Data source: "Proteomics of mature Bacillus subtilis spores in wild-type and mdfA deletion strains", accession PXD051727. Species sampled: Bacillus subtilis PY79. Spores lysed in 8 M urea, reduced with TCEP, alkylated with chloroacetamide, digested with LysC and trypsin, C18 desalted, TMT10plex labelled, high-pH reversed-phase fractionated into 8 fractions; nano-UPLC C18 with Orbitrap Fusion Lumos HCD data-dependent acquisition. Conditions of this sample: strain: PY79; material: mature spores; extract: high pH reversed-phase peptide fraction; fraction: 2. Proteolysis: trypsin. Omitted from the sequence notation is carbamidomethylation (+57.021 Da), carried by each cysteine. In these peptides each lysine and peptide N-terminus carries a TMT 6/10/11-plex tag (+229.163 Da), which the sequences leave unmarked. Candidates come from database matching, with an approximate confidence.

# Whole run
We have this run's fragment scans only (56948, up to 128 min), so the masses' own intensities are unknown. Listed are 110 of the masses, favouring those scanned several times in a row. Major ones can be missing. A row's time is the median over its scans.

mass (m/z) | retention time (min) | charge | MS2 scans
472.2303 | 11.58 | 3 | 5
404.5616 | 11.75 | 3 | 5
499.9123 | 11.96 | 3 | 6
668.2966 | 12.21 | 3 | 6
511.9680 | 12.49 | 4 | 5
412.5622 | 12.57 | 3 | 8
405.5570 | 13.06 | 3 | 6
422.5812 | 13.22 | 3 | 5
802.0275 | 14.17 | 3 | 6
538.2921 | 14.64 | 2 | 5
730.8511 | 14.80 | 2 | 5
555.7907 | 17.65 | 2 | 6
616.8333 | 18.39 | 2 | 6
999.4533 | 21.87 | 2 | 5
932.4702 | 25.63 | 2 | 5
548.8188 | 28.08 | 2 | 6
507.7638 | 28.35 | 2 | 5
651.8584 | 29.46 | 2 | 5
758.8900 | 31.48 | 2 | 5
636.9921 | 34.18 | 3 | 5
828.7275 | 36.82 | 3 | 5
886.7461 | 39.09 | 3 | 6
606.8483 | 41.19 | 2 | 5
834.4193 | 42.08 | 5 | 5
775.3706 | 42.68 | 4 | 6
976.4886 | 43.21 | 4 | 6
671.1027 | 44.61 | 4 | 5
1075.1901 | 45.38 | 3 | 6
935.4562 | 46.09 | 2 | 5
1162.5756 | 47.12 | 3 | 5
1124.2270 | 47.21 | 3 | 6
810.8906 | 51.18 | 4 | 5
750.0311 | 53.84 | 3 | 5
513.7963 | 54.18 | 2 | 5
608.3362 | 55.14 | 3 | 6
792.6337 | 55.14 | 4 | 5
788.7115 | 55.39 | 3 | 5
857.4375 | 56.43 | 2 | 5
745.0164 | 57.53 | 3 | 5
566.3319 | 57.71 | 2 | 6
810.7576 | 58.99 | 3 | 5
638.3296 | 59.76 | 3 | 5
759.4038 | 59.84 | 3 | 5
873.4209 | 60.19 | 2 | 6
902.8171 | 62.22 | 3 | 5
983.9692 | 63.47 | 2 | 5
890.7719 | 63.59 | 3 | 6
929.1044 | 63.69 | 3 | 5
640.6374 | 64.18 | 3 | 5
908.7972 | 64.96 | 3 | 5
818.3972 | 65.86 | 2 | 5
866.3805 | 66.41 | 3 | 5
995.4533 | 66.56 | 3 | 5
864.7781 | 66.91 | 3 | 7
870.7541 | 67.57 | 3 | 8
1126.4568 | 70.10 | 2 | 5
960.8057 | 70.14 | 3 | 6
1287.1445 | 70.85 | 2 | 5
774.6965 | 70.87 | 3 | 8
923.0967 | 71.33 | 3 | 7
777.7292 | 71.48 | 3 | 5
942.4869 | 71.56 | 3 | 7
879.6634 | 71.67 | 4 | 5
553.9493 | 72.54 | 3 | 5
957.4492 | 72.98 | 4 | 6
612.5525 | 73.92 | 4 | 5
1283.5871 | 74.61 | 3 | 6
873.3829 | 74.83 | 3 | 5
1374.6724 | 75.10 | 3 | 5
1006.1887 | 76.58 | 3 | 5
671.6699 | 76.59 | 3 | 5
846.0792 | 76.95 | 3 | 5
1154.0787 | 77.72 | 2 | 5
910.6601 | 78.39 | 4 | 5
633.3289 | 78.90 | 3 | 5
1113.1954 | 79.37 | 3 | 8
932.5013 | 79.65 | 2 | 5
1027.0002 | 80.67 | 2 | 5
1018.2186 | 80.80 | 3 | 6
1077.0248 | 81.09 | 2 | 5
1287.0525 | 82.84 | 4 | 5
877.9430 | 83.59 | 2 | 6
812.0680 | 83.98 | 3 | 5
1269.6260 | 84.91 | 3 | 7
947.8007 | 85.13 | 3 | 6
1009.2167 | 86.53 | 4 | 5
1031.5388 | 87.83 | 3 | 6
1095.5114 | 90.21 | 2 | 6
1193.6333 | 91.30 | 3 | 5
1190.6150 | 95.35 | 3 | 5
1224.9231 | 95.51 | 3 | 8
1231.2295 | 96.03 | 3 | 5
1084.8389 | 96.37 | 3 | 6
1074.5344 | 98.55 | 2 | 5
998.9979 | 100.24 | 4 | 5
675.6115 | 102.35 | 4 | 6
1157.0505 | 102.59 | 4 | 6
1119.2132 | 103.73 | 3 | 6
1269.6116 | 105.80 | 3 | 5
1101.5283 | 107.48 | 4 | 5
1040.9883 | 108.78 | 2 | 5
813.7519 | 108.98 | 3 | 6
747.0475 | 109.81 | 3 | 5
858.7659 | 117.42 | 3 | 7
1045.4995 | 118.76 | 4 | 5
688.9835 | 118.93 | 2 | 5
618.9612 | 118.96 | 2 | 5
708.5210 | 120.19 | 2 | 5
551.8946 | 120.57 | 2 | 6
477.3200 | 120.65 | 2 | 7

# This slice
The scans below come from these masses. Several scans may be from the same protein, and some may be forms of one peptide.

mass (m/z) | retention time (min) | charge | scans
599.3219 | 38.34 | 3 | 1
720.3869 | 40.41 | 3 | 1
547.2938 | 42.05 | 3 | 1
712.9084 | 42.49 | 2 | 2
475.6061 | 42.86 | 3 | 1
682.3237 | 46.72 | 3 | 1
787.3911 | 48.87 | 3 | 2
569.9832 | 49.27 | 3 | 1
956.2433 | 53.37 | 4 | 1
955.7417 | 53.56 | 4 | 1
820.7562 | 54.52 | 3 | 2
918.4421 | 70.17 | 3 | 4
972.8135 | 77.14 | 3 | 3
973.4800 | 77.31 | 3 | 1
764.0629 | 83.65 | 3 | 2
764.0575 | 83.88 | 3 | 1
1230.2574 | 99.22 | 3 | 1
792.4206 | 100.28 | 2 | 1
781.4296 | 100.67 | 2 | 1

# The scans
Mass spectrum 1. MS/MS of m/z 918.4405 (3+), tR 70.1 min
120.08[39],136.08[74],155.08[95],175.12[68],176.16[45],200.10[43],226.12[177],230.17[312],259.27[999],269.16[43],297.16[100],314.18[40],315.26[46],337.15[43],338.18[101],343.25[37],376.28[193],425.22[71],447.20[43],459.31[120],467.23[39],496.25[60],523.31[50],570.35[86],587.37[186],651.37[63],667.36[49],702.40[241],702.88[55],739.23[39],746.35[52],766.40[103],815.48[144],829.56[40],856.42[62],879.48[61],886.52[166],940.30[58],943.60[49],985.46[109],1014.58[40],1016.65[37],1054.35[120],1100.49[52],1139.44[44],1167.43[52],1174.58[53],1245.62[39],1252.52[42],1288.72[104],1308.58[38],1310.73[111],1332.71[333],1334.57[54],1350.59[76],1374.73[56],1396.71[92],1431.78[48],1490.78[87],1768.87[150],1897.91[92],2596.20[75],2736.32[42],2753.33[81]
Ions assigned:
| m/z | ion |
|---|---|
| 230.17 | cleaved tag |
| 1768.87 | b11 |
| 985.46 | y7 |
| 1288.72 | b7 |
| 338.18 | y2 |
| 1897.91 | b12 |
| 1490.78 | b9 |
| 2753.33 | precursor |
| 1350.59 | y10 |
| 136.08 | immonium Y |
| 175.12 | y1 |
| 856.42 | y6 |
| 1100.49 | y8 |
| 943.60 | b4 |
| 315.26 | a1 |
| 829.56 | b3 |
| 120.08 | immonium F |
| 467.23 | y3 |
| 343.25 | b1 |
Ranking:
1. IKENTEDDSYDEFLEEYR (very strong, 99%)

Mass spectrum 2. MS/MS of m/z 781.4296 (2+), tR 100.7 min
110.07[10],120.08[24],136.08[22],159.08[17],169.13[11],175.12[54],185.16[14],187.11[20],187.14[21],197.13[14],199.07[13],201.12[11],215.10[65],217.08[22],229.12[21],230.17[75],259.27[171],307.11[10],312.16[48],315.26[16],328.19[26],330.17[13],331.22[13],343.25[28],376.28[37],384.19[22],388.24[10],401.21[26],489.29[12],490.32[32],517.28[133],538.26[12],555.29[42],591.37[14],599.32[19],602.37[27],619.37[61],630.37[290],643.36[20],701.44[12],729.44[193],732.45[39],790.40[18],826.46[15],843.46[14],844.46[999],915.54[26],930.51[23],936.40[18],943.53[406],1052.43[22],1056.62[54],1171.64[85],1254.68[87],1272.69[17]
Ions assigned:
| m/z | ion |
|---|---|
| 844.46 | b6 |
| 943.53 | b7 |
| 630.37 | b4 |
| 729.44 | b5 |
| 517.28 | b3 |
| 1254.68 | b10-H2O |
| 1171.64 | b9 |
| 230.17 | cleaved tag |
| 215.10 | int(VD) |
| 1056.62 | b8 |
| 312.16 | int(IDT-H2O) |
| 602.37 | a4 |
| 915.54 | a7 |
| 328.19 | int(IVD) |
| 217.08 | int(DT) |
| 229.12 | int(ID) |
| 187.11 | int(VD-CO) |
| 159.08 | y2-H2O |
| 1272.69 | b10 |
| 826.46 | b6-H2O |
| 330.17 | int(IDT) |
| 331.22 | b1 |
| 199.07 | int(DT-H2O) |
| 701.44 | a5 |
| 489.29 | a3 |
| 201.12 | int(ID-CO) |
| 388.24 | b2 |
Ranking:
1. TGEIVDVIDTIAS (very strong, 99%)

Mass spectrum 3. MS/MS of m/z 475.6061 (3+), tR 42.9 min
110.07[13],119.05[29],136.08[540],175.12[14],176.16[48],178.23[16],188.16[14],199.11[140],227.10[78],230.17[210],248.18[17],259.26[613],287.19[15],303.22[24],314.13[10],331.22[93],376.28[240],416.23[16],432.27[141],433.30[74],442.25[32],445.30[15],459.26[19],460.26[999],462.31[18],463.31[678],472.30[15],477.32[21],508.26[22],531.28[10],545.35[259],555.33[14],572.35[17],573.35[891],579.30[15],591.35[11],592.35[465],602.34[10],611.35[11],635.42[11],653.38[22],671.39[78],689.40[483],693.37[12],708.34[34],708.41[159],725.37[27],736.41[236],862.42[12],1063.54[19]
Ions assigned:
| m/z | ion |
|---|---|
| 460.26 | b2 |
| 573.35 | b3 |
| 463.31 | y2 |
| 136.08 | immonium Y |
| 689.40 | y4 |
| 592.35 | y3 |
| 545.35 | a3 |
| 376.28 | y1 |
| 736.41 | b4 |
| 230.17 | cleaved tag |
| 708.41 | a4 |
| 432.27 | a2 |
| 199.11 | int(PE-CO) |
| 331.22 | b1 |
| 671.39 | y4-H2O |
| 227.10 | int(PE) |
| 442.25 | b2-H2O |
| 303.22 | a1 |
| 445.30 | y2-H2O |
| 555.33 | b3-H2O |
| 314.13 | int(PES) |
Ranking:
1. TELYPESK (very strong, 99%)

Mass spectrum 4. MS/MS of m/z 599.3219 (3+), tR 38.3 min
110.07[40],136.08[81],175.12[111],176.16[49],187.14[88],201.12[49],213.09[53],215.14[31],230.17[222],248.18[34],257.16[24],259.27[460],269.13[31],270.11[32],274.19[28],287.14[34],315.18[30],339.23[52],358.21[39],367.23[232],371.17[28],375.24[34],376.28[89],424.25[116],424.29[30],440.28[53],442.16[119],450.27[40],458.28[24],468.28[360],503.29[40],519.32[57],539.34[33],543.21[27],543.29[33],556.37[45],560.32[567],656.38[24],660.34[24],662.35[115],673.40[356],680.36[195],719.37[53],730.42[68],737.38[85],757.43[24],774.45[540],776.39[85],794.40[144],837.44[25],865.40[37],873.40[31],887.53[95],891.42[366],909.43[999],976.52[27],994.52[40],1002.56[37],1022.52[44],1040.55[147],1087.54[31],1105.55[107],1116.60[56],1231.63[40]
Ions assigned:
| m/z | ion |
|---|---|
| 909.43 | b7 |
| 560.32 | y5 |
| 774.45 | y7 |
| 891.42 | b7-H2O |
| 468.28 | b2 |
| 673.40 | y6 |
| 367.23 | b1 |
| 230.17 | cleaved tag |
| 680.36 | b4 |
| 794.40 | b6 |
| 442.16 | int(PDGGD) |
| 662.35 | b4-H2O |
| 175.12 | y1 |
| 1105.55 | b9-H2O |
| 887.53 | y8 |
| 187.14 | int(IT-CO) |
| 776.39 | b6-H2O |
| 737.38 | b5 |
| 1116.60 | y11 |
| 440.28 | a2 |
| 213.09 | int(PD) |
| 719.37 | b5-H2O |
| 339.23 | a1 |
| 201.12 | int(TV) |
| 1022.52 | b8 |
| 503.29 | y4 |
| 450.27 | b2-H2O |
| 994.52 | a8 |
| 110.07 | immonium H |
| 1231.63 | y12 |
| 358.21 | y3-NH3 |
| 1002.56 | y9 |
| 375.24 | y3 |
| 287.14 | int(GQT) |
| 543.29 | y5-NH3 |
| 270.11 | int(PDG) |
| 215.14 | int(IT) |
| 269.13 | int(GQT-H2O) |
| 274.19 | y2 |
| 757.43 | y7-NH3 |
| 257.16 | y2-NH3 |
| 656.38 | y6-NH3 |
Ranking:
1. HTPDGGDITIGQTVR (very strong, 99%)

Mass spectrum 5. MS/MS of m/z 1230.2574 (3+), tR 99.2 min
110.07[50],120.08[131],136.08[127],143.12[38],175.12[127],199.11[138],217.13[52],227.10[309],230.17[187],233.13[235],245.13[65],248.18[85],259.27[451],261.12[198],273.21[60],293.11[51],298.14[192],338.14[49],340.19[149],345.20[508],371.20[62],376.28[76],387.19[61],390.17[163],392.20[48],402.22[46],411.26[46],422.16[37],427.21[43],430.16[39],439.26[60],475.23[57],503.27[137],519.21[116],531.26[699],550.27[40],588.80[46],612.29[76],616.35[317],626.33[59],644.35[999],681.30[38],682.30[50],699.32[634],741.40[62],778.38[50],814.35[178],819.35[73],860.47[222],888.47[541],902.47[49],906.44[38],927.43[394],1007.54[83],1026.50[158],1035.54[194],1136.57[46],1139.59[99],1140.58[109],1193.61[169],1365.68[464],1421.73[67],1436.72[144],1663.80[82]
Ions assigned:
| m/z | ion |
|---|---|
| 644.35 | b4 |
| 531.26 | b3 |
| 699.32 | y6 |
| 888.47 | b6 |
| 345.20 | b1 |
| 1365.68 | y12 |
| 927.43 | y8 |
| 616.35 | a4 |
| 227.10 | int(EP) |
| 233.13 | int(PY-CO) |
| 860.47 | a6 |
| 261.12 | int(PY) |
| 1035.54 | b7 |
| 298.14 | int(PEA) |
| 230.17 | cleaved tag |
| 814.35 | y7 |
| 1193.61 | b9 |
| 390.17 | int(PYE) |
| 1026.50 | y9 |
| 340.19 | int(EIP) |
| 1436.72 | y13 |
| 199.11 | int(EP-CO) |
| 503.27 | a3 |
| 120.08 | immonium F |
| 136.08 | immonium Y |
| 175.12 | y1 |
| 519.21 | int(PYEE) |
| 1140.58 | y10 iso1 |
| 1139.59 | y10 |
| 1007.54 | a7 |
| 612.29 | y5 |
| 245.13 | int(PF) |
| 741.40 | b5 |
| 387.19 | int(TGID) |
| 439.26 | int(PELV) |
| 626.33 | b4-H2O |
| 217.13 | int(PF-CO) |
| 293.11 | int(YE) |
| 682.30 | y6-NH3 |
| 110.07 | immonium H |
| 392.20 | int(PFF) |
| 402.22 | b2 |
| 427.21 | y3 |
| 550.27 | int(PFFTG) |
| 681.30 | y6-H2O |
| 422.16 | int(YEE) |
Ranking:
1. N(deam)GEIPFFTGIDSPYEEPEAPELVLDSGQHDR (very strong, 99%)

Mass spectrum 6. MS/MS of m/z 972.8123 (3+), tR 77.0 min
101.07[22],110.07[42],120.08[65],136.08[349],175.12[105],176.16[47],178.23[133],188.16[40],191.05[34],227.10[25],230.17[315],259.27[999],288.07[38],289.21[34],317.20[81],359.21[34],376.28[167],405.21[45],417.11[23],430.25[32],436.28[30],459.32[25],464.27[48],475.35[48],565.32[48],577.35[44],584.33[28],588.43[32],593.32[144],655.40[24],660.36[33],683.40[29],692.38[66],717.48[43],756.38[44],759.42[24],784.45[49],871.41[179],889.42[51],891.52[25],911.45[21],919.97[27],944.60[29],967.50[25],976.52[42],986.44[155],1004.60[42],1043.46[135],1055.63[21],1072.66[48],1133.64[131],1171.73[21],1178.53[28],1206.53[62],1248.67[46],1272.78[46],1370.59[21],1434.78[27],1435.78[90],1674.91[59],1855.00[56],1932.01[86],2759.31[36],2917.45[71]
Ions assigned:
| m/z | ion |
|---|---|
| 136.08 | immonium Y |
| 230.17 | cleaved tag |
| 871.41 | b5 |
| 986.44 | b6 |
| 593.32 | b3 |
| 1043.46 | b7 |
| 1133.64 | y7 |
| 175.12 | y1 |
| 317.20 | b1 |
| 120.08 | immonium F |
| 1206.53 | b8 |
| 565.32 | a3 |
| 464.27 | b2 |
| 1248.67 | y8 |
| 405.21 | y3 |
| 756.38 | b4 |
| 1004.60 | y6 |
| 289.21 | a1 |
| 436.28 | a2 |
| 1178.53 | a8 |
| 1434.78 | y10 |
| 891.52 | y5 |
Ranking:
1. SFEYDN(deam)GYYISVDEIKETER (very strong, 99%)

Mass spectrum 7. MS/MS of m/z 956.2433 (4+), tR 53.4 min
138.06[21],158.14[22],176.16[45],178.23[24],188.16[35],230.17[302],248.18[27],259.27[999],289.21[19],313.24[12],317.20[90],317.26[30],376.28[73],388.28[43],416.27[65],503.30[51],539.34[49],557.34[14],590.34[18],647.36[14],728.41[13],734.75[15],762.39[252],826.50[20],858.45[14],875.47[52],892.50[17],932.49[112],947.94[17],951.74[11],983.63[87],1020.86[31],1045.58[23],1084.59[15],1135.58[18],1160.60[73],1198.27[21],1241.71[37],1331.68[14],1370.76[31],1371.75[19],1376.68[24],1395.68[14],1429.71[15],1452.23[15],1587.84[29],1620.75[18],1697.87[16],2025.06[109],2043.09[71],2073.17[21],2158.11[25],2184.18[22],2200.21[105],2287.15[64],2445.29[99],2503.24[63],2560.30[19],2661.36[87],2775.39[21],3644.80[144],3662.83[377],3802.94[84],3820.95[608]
Ions assigned:
| m/z | ion |
|---|---|
| 230.17 | cleaved tag |
| 762.39 | b6 |
| 932.49 | b8 |
| 2200.21 | y12 |
| 317.20 | b1 |
| 983.63 | y4 |
| 376.28 | y1 |
| 1160.60 | b10 |
| 416.27 | b2 |
| 875.47 | b7 |
| 503.30 | b3 |
| 539.34 | y2 |
| 388.28 | a2 |
| 1241.71 | y6 |
| 1370.76 | y7 |
| 1376.68 | b12 |
| 1045.58 | b9 |
| 2775.39 | y17 |
| 289.21 | a1 |
| 1620.75 | b14 |
| 1135.58 | y24+++ |
| 590.34 | b4 |
| 1697.87 | y10-NH3 |
| 647.36 | b5 |
Ranking:
1. SVSSGDLGIDTDEDQKQSEEEESKYK isolated at M+2 (strong, 95%)

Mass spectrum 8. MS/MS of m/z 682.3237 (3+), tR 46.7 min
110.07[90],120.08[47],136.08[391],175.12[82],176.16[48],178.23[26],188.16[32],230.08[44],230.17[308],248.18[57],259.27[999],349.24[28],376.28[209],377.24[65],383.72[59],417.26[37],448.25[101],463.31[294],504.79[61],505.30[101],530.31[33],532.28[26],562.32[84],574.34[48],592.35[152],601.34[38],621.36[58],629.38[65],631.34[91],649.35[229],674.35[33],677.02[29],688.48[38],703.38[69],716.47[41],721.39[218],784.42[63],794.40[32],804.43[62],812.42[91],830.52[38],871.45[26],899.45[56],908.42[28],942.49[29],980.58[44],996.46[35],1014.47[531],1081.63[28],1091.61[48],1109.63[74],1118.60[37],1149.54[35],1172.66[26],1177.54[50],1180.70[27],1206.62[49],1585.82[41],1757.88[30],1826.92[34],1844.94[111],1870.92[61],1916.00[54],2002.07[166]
Ions assigned:
| m/z | ion |
|---|---|
| 1014.47 | b7 |
| 136.08 | immonium Y |
| 230.17 | cleaved tag |
| 463.31 | y2 |
| 649.35 | b4 |
| 721.39 | y4 |
| 376.28 | y1 |
| 592.35 | y3 |
| 505.30 | b2 |
| 631.34 | b4-H2O |
| 812.42 | b5 |
| 562.32 | b3 |
| 703.38 | y4-H2O |
| 377.24 | b1 |
| 784.42 | a5 |
| 804.43 | y5-CH4SO |
| 621.36 | a4 |
| 899.45 | b6 |
| 1177.54 | b8 |
| 574.34 | y3-H2O |
| 120.08 | immonium F |
| 996.46 | b7-H2O |
| 1149.54 | a8 |
| 349.24 | a1 |
Ranking:
1. FQGSYSDYM(ox)EESK (very strong, 99%)

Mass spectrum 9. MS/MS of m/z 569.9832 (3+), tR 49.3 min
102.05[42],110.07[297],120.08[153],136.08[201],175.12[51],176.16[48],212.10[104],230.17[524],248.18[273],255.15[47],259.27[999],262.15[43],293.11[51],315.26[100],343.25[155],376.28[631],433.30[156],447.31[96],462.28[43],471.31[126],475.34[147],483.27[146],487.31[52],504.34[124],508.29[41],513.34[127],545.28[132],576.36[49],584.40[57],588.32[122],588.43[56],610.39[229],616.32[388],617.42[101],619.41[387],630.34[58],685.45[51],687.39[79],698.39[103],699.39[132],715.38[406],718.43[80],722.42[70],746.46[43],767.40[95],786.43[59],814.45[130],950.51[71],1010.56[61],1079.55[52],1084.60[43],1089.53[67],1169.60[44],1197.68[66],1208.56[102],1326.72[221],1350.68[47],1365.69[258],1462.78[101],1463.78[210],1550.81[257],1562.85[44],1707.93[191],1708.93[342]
Ions assigned:
| m/z | ion |
|---|---|
| 376.28 | y1 |
| 230.17 | cleaved tag |
| 619.41 | y3 |
| 1708.93 | precursor iso1 |
| 1365.69 | y9 |
| 1707.93 | precursor |
| 343.25 | b1 |
| 120.08 | immonium F |
| 698.39 | b4 |
| 315.26 | a1 |
| 1089.53 | b7 |
| 1010.56 | y6 |
| 102.05 | immonium E |
Ranking:
1. LPEEFEDSRK (strong, 90%)

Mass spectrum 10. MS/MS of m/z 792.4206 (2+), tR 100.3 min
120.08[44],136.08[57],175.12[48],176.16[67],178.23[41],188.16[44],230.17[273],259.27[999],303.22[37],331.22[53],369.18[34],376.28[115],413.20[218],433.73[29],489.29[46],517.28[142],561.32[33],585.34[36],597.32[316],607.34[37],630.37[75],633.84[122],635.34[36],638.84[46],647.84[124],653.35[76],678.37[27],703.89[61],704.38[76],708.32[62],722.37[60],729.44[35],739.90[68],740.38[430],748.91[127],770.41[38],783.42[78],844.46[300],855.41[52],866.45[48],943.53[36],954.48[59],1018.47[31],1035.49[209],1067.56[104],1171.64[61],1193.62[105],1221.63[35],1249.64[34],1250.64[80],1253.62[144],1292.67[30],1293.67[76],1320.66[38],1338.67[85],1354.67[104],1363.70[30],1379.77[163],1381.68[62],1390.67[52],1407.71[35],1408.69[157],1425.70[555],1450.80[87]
Relative to scan 2, this peptide measures about 21.98 Da heavier. Shared peaks include scan 2's b1, b3, b4, b5, b6 and b7. Moved by the same mass: that scan's b9 to 1193.62.
Ions assigned:
| m/z | ion |
|---|---|
| 740.38 | y7 |
| 844.46 | b6 |
| 230.17 | cleaved tag |
| 1253.62 | y12 |
| 517.28 | b3 |
| 1193.62 | b9 |
| 1067.56 | y10 |
| 783.42 | precursor-H2O++ |
| 630.37 | b4 |
| 722.37 | y7-H2O |
| 954.48 | y9 |
| 331.22 | b1 |
| 855.41 | y8 |
| 489.29 | a3 |
| 303.22 | a1 |
| 943.53 | b7 |
| 729.44 | b5 |
Ranking:
1. TGEIVDVIDTIAS with a sodium ion in place of a proton (+21.982 Da); the site is not settled (strong, 90%)

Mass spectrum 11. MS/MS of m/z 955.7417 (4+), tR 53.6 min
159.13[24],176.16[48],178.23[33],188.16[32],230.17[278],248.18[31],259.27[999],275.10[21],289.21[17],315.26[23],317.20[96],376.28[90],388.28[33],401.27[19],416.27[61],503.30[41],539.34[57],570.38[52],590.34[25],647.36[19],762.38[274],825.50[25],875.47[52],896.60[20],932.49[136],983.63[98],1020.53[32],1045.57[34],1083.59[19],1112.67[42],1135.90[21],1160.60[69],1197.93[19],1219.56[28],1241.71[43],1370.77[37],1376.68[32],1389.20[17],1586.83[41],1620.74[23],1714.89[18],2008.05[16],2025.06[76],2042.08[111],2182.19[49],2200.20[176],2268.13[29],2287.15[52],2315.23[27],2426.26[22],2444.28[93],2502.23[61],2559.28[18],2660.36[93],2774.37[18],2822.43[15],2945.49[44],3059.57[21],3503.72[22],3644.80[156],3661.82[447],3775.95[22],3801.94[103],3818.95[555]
Ions assigned:
| m/z | ion |
|---|---|
| 230.17 | cleaved tag |
| 762.38 | b6 |
| 2200.20 | y12 |
| 932.49 | b8 |
| 983.63 | y4 |
| 317.20 | b1 |
| 2444.28 | y14 |
| 2660.36 | y16 |
| 376.28 | y1 |
| 1160.60 | b10 |
| 416.27 | b2 |
| 539.34 | y2 |
| 875.47 | b7 |
| 2182.19 | y12-H2O |
| 2945.49 | y19 |
| 1241.71 | y6 |
| 1112.67 | y5 |
| 1586.83 | y9 |
| 503.30 | b3 |
| 1370.77 | y7 |
| 1045.57 | b9 |
| 388.28 | a2 |
| 1376.68 | b12 |
| 2315.23 | y13 |
| 590.34 | b4 |
| 1620.74 | b14 |
| 2426.26 | y14-H2O |
| 896.60 | y3 |
| 647.36 | b5 |
| 1714.89 | y10 |
| 289.21 | a1 |
Ranking:
1. SVSSGDLGIDTDEDQKQSEEEESKYK (very strong, 99%)

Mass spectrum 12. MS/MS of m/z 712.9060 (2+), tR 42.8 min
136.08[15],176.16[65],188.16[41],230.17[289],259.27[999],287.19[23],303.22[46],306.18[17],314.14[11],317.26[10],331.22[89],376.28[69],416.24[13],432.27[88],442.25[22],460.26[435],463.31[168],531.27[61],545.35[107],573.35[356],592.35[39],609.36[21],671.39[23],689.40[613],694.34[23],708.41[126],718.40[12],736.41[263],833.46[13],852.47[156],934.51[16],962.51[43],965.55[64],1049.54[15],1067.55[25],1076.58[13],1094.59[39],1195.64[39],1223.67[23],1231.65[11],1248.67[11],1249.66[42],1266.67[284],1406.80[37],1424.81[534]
Same neutral mass as scan 3, in a different charge state and at about the same time. The peaks in common include that scan's b1, b2, b3, b4, y1, y2, y3 and y4.
Ions assigned:
| m/z | ion |
|---|---|
| 689.40 | y4 |
| 1424.81 | precursor |
| 460.26 | b2 |
| 573.35 | b3 |
| 230.17 | cleaved tag |
| 736.41 | b4 |
| 463.31 | y2 |
| 852.47 | y5 |
| 708.41 | a4 |
| 545.35 | a3 |
| 331.22 | b1 |
| 432.27 | a2 |
| 376.28 | y1 |
| 965.55 | y6 |
| 303.22 | a1 |
| 962.51 | b6 |
| 592.35 | y3 |
| 1094.59 | y7 |
| 671.39 | y4-H2O |
| 442.25 | b2-H2O |
| 934.51 | a6 |
| 136.08 | immonium Y |
| 1049.54 | b7 |
| 833.46 | b5 |
| 1076.58 | y7-H2O |
| 718.40 | b4-H2O |
| 314.14 | int(PES) |
Ranking:
1. TELYPESK (very strong, 99%)

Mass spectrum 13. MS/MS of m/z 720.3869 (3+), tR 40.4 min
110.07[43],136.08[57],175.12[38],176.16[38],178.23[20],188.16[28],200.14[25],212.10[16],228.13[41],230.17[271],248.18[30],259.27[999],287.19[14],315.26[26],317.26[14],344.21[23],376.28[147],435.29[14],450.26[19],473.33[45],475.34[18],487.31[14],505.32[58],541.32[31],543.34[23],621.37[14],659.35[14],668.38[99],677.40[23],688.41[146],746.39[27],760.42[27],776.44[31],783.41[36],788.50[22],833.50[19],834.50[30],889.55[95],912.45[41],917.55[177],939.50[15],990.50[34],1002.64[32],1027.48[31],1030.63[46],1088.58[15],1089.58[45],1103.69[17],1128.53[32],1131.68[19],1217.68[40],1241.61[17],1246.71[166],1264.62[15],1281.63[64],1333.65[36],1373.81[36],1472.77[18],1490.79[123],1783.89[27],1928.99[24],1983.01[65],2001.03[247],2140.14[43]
Ions assigned:
| m/z | ion |
|---|---|
| 230.17 | cleaved tag |
| 917.55 | b4 |
| 1246.71 | b7 |
| 376.28 | y1 |
| 1490.79 | b9 |
| 668.38 | y3 |
| 889.55 | a4 |
| 505.32 | y2 |
| 136.08 | immonium Y |
| 1030.63 | b5 |
| 912.45 | y5 |
| 783.41 | y4 |
| 1128.53 | y7 |
| 1002.64 | a5 |
| 1027.48 | y6 |
| 344.21 | b1 |
| 788.50 | b3 |
| 1131.68 | b6 |
| 1472.77 | b9-H2O |
| 1241.61 | y8 |
| 1103.69 | a6 |
| 487.31 | y2-H2O |
Ranking:
1. NKSELTDEDYEK isolated at M+1 (very strong, 99%)

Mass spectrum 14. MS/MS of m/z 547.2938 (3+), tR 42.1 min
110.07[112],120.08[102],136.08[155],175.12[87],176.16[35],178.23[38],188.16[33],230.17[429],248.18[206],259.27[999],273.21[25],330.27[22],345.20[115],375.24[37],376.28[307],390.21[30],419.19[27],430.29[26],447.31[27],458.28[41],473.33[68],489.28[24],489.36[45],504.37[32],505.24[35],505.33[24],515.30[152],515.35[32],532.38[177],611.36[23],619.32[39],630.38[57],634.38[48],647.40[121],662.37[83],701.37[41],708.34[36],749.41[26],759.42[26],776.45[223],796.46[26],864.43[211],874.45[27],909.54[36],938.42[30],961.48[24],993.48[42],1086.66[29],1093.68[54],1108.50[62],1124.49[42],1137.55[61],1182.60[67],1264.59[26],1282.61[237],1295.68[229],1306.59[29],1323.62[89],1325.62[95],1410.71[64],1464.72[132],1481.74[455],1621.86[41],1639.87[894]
Ions assigned:
| m/z | ion |
|---|---|
| 1639.87 | precursor |
| 230.17 | cleaved tag |
| 376.28 | y1 |
| 1295.68 | y9 |
| 776.45 | y4 |
| 864.43 | b6 |
| 532.38 | y2 |
| 515.30 | b3 |
| 647.40 | y3 |
| 345.20 | b1 |
| 120.08 | immonium F |
| 662.37 | b4 |
| 1182.60 | y8 |
| 1108.50 | b8 |
| 630.38 | y3-NH3 |
| 634.38 | a4 |
| 993.48 | b7 |
| 458.28 | b2 |
| 515.35 | y2-NH3 |
| 874.45 | y5-NH3 |
| 749.41 | b5 |
| 759.42 | y4-NH3 |
| 430.29 | a2 |
| 961.48 | y6-NH3 |
Ranking:
1. DLGFSDEDRK (very strong, 99%)

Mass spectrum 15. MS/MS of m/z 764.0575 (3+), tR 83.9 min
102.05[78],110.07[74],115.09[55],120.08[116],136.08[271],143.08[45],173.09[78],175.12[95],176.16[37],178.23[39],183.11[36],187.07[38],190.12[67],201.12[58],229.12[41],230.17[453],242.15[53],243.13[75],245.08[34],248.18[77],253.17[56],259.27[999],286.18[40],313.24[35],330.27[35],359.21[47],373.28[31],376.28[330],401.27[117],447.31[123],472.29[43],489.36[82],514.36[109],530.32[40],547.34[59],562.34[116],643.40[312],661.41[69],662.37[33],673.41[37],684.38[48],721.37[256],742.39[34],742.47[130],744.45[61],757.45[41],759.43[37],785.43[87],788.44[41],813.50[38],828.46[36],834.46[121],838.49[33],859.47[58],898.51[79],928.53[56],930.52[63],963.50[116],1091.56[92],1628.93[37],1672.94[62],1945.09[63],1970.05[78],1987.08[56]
Ions assigned:
| m/z | ion |
|---|---|
| 230.17 | cleaved tag |
| 376.28 | y1 |
| 643.40 | y4-H2O |
| 136.08 | immonium Y |
| 721.37 | b5 |
| 447.31 | y2 |
| 834.46 | b6 |
| 963.50 | b7 |
| 562.34 | y3 |
| 120.08 | immonium F |
| 1091.56 | b8 |
| 102.05 | immonium E |
| 661.41 | y4 |
| 744.45 | y5-CH4SO |
Ranking:
1. SAFGELEQYEVM(ox)VDAK (very strong, 99%)

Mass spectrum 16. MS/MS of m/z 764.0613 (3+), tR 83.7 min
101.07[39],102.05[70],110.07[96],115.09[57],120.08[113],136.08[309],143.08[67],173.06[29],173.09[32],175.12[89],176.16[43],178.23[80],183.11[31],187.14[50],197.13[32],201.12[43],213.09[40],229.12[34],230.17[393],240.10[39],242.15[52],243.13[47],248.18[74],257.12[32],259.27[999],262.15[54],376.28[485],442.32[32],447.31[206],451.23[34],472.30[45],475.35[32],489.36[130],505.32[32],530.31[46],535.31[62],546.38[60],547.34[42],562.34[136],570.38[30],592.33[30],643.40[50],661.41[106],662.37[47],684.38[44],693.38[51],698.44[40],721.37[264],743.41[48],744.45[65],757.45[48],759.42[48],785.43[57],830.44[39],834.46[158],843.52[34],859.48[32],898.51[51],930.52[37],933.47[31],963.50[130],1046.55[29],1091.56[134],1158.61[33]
The same precursor as scan 15 and at about the same time. Recurring here: that scan's b5, b6, b7, b8, y1, y2, y3 and y4.
Ions assigned:
| m/z | ion |
|---|---|
| 376.28 | y1 |
| 230.17 | cleaved tag |
| 136.08 | immonium Y |
| 721.37 | b5 |
| 447.31 | y2 |
| 834.46 | b6 |
| 562.34 | y3 |
| 1091.56 | b8 |
| 963.50 | b7 |
| 120.08 | immonium F |
| 661.41 | y4 |
| 102.05 | immonium E |
| 744.45 | y5-CH4SO |
| 535.31 | b3 |
| 693.38 | a5 |
| 643.40 | y4-H2O |
| 101.07 | immonium Q |
| 843.52 | y6-CH4SO |
| 592.33 | b4 |
Ranking:
1. SAFGELEQYEVM(ox)VDAK (very strong, 99%)

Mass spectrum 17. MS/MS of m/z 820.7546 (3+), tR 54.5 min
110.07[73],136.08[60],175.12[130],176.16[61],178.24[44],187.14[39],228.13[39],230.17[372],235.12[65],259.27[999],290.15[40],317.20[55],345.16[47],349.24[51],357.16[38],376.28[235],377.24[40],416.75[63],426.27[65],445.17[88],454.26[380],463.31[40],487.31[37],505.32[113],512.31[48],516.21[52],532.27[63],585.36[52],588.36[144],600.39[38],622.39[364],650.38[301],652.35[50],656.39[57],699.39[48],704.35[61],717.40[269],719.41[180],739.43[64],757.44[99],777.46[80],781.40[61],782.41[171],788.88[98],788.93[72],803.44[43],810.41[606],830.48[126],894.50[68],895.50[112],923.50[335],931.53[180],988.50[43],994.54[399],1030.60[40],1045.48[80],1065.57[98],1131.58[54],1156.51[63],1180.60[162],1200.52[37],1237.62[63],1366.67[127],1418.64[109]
Ions assigned:
| m/z | ion |
|---|---|
| 810.41 | b5 |
| 994.54 | b7 |
| 454.26 | b2 |
| 230.17 | cleaved tag |
| 622.39 | a4 |
| 923.50 | b6 |
| 650.38 | b4 |
| 717.40 | y4-CH4SO |
| 376.28 | y1 |
| 931.53 | y6-CH4SO |
| 782.41 | a5 |
| 1180.60 | b9 |
| 588.36 | y3-CH4SO |
| 1366.67 | b11 |
| 830.48 | y5-CH4SO |
| 505.32 | y2 |
| 895.50 | a6 |
| 1065.57 | b8 |
| 110.07 | immonium H |
| 426.27 | a2 |
| 1237.62 | b10 |
| 781.40 | y4 |
| 317.20 | b1 |
| 652.35 | y3 |
| 345.16 | int(CLA) |
| 1030.60 | y7-CH4SO |
| 357.16 | int(PVC) |
| 487.31 | y2-H2O |
Ranking:
1. SHPVCLAADGEVTIEM(ox)EK (very strong, 99%)

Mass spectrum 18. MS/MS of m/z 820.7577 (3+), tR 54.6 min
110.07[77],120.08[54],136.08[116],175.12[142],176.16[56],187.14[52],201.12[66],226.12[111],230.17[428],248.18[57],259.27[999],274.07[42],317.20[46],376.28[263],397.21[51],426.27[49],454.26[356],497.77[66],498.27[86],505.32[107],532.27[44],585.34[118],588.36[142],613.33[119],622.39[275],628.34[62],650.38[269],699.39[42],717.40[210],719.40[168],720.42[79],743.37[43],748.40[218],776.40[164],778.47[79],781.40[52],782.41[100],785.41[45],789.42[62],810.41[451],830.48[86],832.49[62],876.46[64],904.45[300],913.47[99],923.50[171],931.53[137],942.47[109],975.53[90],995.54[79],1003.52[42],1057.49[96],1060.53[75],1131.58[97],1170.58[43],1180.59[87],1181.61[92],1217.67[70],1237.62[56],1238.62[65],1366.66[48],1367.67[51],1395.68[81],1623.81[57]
Same precursor as scan 17 and at about the same time. Shared peaks include scan 17's b4, b5, b6, b10, b11, y1, y2 and y4.
Ions assigned:
| m/z | ion |
|---|---|
| 810.41 | b5 |
| 230.17 | cleaved tag |
| 454.26 | b2 |
| 622.39 | a4 |
| 650.38 | b4 |
| 376.28 | y1 |
| 717.40 | y4-CH4SO |
| 923.50 | b6 |
| 588.36 | y3-CH4SO |
| 931.53 | y6-CH4SO |
| 505.32 | y2 |
| 830.48 | y5-CH4SO |
| 498.27 | y6++ |
| 1395.68 | y10 |
| 995.54 | y6 |
| 110.07 | immonium H |
| 497.77 | b7++ |
| 1238.62 | b10 iso1 |
| 1237.62 | b10 |
| 781.40 | y4 |
| 1367.67 | b11 iso1 |
| 426.27 | a2 |
| 1366.66 | b11 |
| 317.20 | b1 |
Ranking:
1. SHPVCLAADGEVTIEM(ox)EK (very strong, 99%)

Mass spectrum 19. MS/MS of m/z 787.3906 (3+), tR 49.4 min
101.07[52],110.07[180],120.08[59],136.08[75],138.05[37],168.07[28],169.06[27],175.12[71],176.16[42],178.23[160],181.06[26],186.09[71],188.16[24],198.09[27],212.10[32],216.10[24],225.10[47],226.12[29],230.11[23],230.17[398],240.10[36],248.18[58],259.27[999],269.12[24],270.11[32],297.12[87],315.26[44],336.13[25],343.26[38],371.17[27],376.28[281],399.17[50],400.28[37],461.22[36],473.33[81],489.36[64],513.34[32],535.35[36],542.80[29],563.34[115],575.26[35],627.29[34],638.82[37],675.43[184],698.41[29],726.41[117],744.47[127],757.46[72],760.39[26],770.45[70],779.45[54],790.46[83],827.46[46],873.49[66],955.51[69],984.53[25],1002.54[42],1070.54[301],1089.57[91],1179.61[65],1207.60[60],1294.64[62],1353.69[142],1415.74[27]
Ions assigned:
| m/z | ion |
|---|---|
| 230.17 | cleaved tag |
| 1070.54 | b7 |
| 376.28 | y1 |
| 675.43 | y4 |
| 110.07 | immonium H |
| 726.41 | b4 |
| 563.34 | b3 |
| 1089.57 | y8-CH4SO |
| 790.46 | y5 |
| 136.08 | immonium Y |
| 955.51 | b6 |
| 873.49 | y6-CH4SO |
| 1179.61 | a8 |
| 489.36 | y2 |
| 1294.64 | b9 |
| 1207.60 | b8 |
| 101.07 | immonium Q |
| 827.46 | b5 |
| 315.26 | a1 |
| 1002.54 | y7-CH4SO |
| 343.26 | b1 |
| 400.28 | b2 |
| 638.82 | b9-H2O++ |
| 535.35 | a3 |
| 698.41 | a4 |
Ranking:
1. IGYYTQDHSEM(ox)N(deam)GELK (strong, 90%)

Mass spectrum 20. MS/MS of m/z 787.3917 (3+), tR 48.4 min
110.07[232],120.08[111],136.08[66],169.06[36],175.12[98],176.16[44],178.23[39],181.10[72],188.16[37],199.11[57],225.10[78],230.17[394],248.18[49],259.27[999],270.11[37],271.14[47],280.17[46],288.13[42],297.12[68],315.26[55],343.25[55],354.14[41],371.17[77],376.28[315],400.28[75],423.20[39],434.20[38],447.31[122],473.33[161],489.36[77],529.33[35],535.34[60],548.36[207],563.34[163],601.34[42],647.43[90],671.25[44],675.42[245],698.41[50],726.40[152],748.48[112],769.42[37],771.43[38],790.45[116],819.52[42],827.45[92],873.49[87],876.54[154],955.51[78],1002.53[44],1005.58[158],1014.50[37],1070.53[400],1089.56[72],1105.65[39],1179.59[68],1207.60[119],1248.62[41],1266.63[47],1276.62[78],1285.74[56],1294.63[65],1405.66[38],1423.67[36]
Same precursor as scan 19. The peaks in common include that scan's b6, b7, b8, b9, y1, y2, y4 and y5.
Ions assigned:
| m/z | ion |
|---|---|
| 1070.53 | b7 |
| 230.17 | cleaved tag |
| 376.28 | y1 |
| 675.42 | y4 |
| 110.07 | immonium H |
| 563.34 | b3 |
| 726.40 | b4 |
| 1207.60 | b8 |
| 790.45 | y5 |
| 827.45 | b5 |
| 873.49 | y6-CH4SO |
| 1276.62 | b9-H2O |
| 955.51 | b6 |
| 489.36 | y2 |
| 400.28 | b2 |
| 1089.56 | y8-CH4SO |
| 1179.59 | a8 |
| 136.08 | immonium Y |
| 1294.63 | b9 |
| 535.34 | a3 |
| 343.25 | b1 |
| 315.26 | a1 |
| 698.41 | a4 |
| 1266.63 | a9 |
| 1002.53 | y7-CH4SO |
| 354.14 | int(HSE) |
| 1405.66 | y10 |
| 1423.67 | b10 |
Ranking:
1. IGYYTQDHSEM(ox)N(deam)GELK (strong, 95%)

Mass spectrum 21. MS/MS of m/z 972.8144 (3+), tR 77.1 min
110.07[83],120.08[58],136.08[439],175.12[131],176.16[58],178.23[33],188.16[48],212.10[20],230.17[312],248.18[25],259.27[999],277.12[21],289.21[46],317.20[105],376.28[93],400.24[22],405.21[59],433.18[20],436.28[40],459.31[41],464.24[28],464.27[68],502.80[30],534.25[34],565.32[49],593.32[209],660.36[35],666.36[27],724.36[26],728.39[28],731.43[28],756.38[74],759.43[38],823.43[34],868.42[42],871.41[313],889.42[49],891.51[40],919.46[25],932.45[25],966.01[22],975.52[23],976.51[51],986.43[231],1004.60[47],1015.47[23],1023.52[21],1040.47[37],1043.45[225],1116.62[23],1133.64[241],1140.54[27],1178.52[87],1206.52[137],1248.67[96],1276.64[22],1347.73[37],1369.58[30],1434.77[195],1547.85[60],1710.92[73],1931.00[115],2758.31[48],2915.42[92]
The same precursor as scan 6 and at about the same time. The peaks in common include scan 6's b8, y1, y3, y5, y6, y7, y8 and y10.
Ions assigned:
| m/z | ion |
|---|---|
| 136.08 | immonium Y |
| 871.41 | b5 |
| 230.17 | cleaved tag |
| 1133.64 | y7 |
| 986.43 | b6 |
| 1043.45 | b7 |
| 593.32 | b3 |
| 1434.77 | y10 |
| 1206.52 | b8 |
| 175.12 | y1 |
| 1931.00 | y14 |
| 317.20 | b1 |
| 1248.67 | y8 |
| 1178.52 | a8 |
| 756.38 | b4 |
| 1710.92 | y12 |
| 464.27 | b2 |
| 1547.85 | y11 |
| 405.21 | y3 |
| 120.08 | immonium F |
| 565.32 | a3 |
| 1004.60 | y6 |
| 289.21 | a1 |
| 891.51 | y5 |
| 436.28 | a2 |
| 1347.73 | y9 |
| 534.25 | y4 |
| 1369.58 | b9 |
| 502.80 | y6++ |
| 728.39 | a4 |
| 1116.62 | y7-NH3 |
| 966.01 | y14++ |
| 277.12 | int(FE) |
| 1023.52 | y15++ |
Ranking:
1. SFEYDN(deam)GYYISVDEIKETER (very strong, 99%)

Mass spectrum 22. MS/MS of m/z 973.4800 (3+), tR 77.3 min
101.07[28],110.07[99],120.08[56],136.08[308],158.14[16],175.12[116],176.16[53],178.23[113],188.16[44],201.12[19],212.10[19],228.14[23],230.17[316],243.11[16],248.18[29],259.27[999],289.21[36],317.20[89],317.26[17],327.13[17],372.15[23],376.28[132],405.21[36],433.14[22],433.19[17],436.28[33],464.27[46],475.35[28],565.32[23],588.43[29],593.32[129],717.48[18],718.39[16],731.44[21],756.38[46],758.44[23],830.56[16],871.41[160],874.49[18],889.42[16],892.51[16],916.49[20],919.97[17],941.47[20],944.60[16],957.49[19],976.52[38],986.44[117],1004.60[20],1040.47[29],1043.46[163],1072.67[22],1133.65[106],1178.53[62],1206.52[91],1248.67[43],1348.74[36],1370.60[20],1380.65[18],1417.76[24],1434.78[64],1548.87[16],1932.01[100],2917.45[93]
Ions assigned:
| m/z | ion |
|---|---|
| 230.17 | cleaved tag |
| 136.08 | immonium Y |
| 1043.46 | b7 |
| 871.41 | b5 |
| 593.32 | b3 |
| 986.44 | b6 |
| 175.12 | y1 |
| 1133.65 | y7 |
| 1206.52 | b8 |
| 317.20 | b1 |
| 1434.78 | y10 |
| 1178.53 | a8 |
| 120.08 | immonium F |
| 756.38 | b4 |
| 464.27 | b2 |
| 1248.67 | y8 |
| 405.21 | y3 |
| 289.21 | a1 |
| 436.28 | a2 |
| 1417.76 | y10-NH3 |
| 565.32 | a3 |
| 1004.60 | y6 |
| 957.49 | y14-NH3++ |
| 874.49 | y5-NH3 |
Ranking:
1. SFEYDN(deam)GYYISVDEIKETER isolated at M+2 (strong, 90%)

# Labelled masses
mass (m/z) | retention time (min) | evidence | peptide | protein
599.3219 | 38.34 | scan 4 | HTPDGGDITIGQTVR | yfmR
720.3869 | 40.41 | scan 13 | NKSELTDEDYEK isolated at M+1 | htpG
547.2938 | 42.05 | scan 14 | DLGFSDEDRK | cysC
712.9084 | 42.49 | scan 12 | TELYPESK | qoxB
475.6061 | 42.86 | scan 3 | TELYPESK | qoxB
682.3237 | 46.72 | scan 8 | FQGSYSDYM(ox)EESK | yfmR
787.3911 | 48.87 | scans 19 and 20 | IGYYTQDHSEM(ox)N(deam)GELK | yfmR
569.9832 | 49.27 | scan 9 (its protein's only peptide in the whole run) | LPEEFEDSRK | hisG (rests on one peptide)
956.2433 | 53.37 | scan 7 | SVSSGDLGIDTDEDQKQSEEEESKYK isolated at M+2 | htpG
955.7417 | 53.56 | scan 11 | SVSSGDLGIDTDEDQKQSEEEESKYK | htpG
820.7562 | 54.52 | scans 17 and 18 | SHPVCLAADGEVTIEM(ox)EK | htpG
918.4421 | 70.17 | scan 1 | IKENTEDDSYDEFLEEYR | htpG
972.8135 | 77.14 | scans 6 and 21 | SFEYDN(deam)GYYISVDEIKETER | qoxB
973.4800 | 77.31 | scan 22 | SFEYDN(deam)GYYISVDEIKETER isolated at M+2 | qoxB
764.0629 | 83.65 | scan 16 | SAFGELEQYEVM(ox)VDAK | ytzB
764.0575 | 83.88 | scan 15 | SAFGELEQYEVM(ox)VDAK | ytzB
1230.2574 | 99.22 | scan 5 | N(deam)GEIPFFTGIDSPYEEPEAPELVLDSGQHDR | cysC
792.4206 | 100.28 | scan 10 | TGEIVDVIDTIAS + a sodium ion in place of a proton (+21.982 Da) (site open) | ytzB
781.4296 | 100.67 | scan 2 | TGEIVDVIDTIAS | ytzB

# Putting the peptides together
- Scans 1, 7, 11, 13, 17 and 18: 4 peptides of Chaperone protein HtpG (htpG, P46208). These scans cover residues 173-190, 242-253, 485-510 and 535-552 of its 626 residues.
- Scans 2, 10, 15 and 16: 2 peptides of Uncharacterized protein YtzB (ytzB, O32065). These scans cover residues 77-105 of its 105 residues.
- Scans 3, 6, 12, 21 and 22: 2 peptides of Quinol oxidase subunit 1 (qoxB, P34956). These scans cover residues 569-576 and 626-645 of its 649 residues.
- Scans 4, 8, 19 and 20: 3 peptides of Uncharacterized ABC transporter ATP-binding protein YfmR (yfmR, O06476). These scans cover residues 368-398 and 519-531 of its 629 residues.
- Scans 5 and 14: 2 peptides of Probable adenylyl-sulfate kinase (cysC, O34577). These scans cover residues 72-81 and 151-181 of its 197 residues.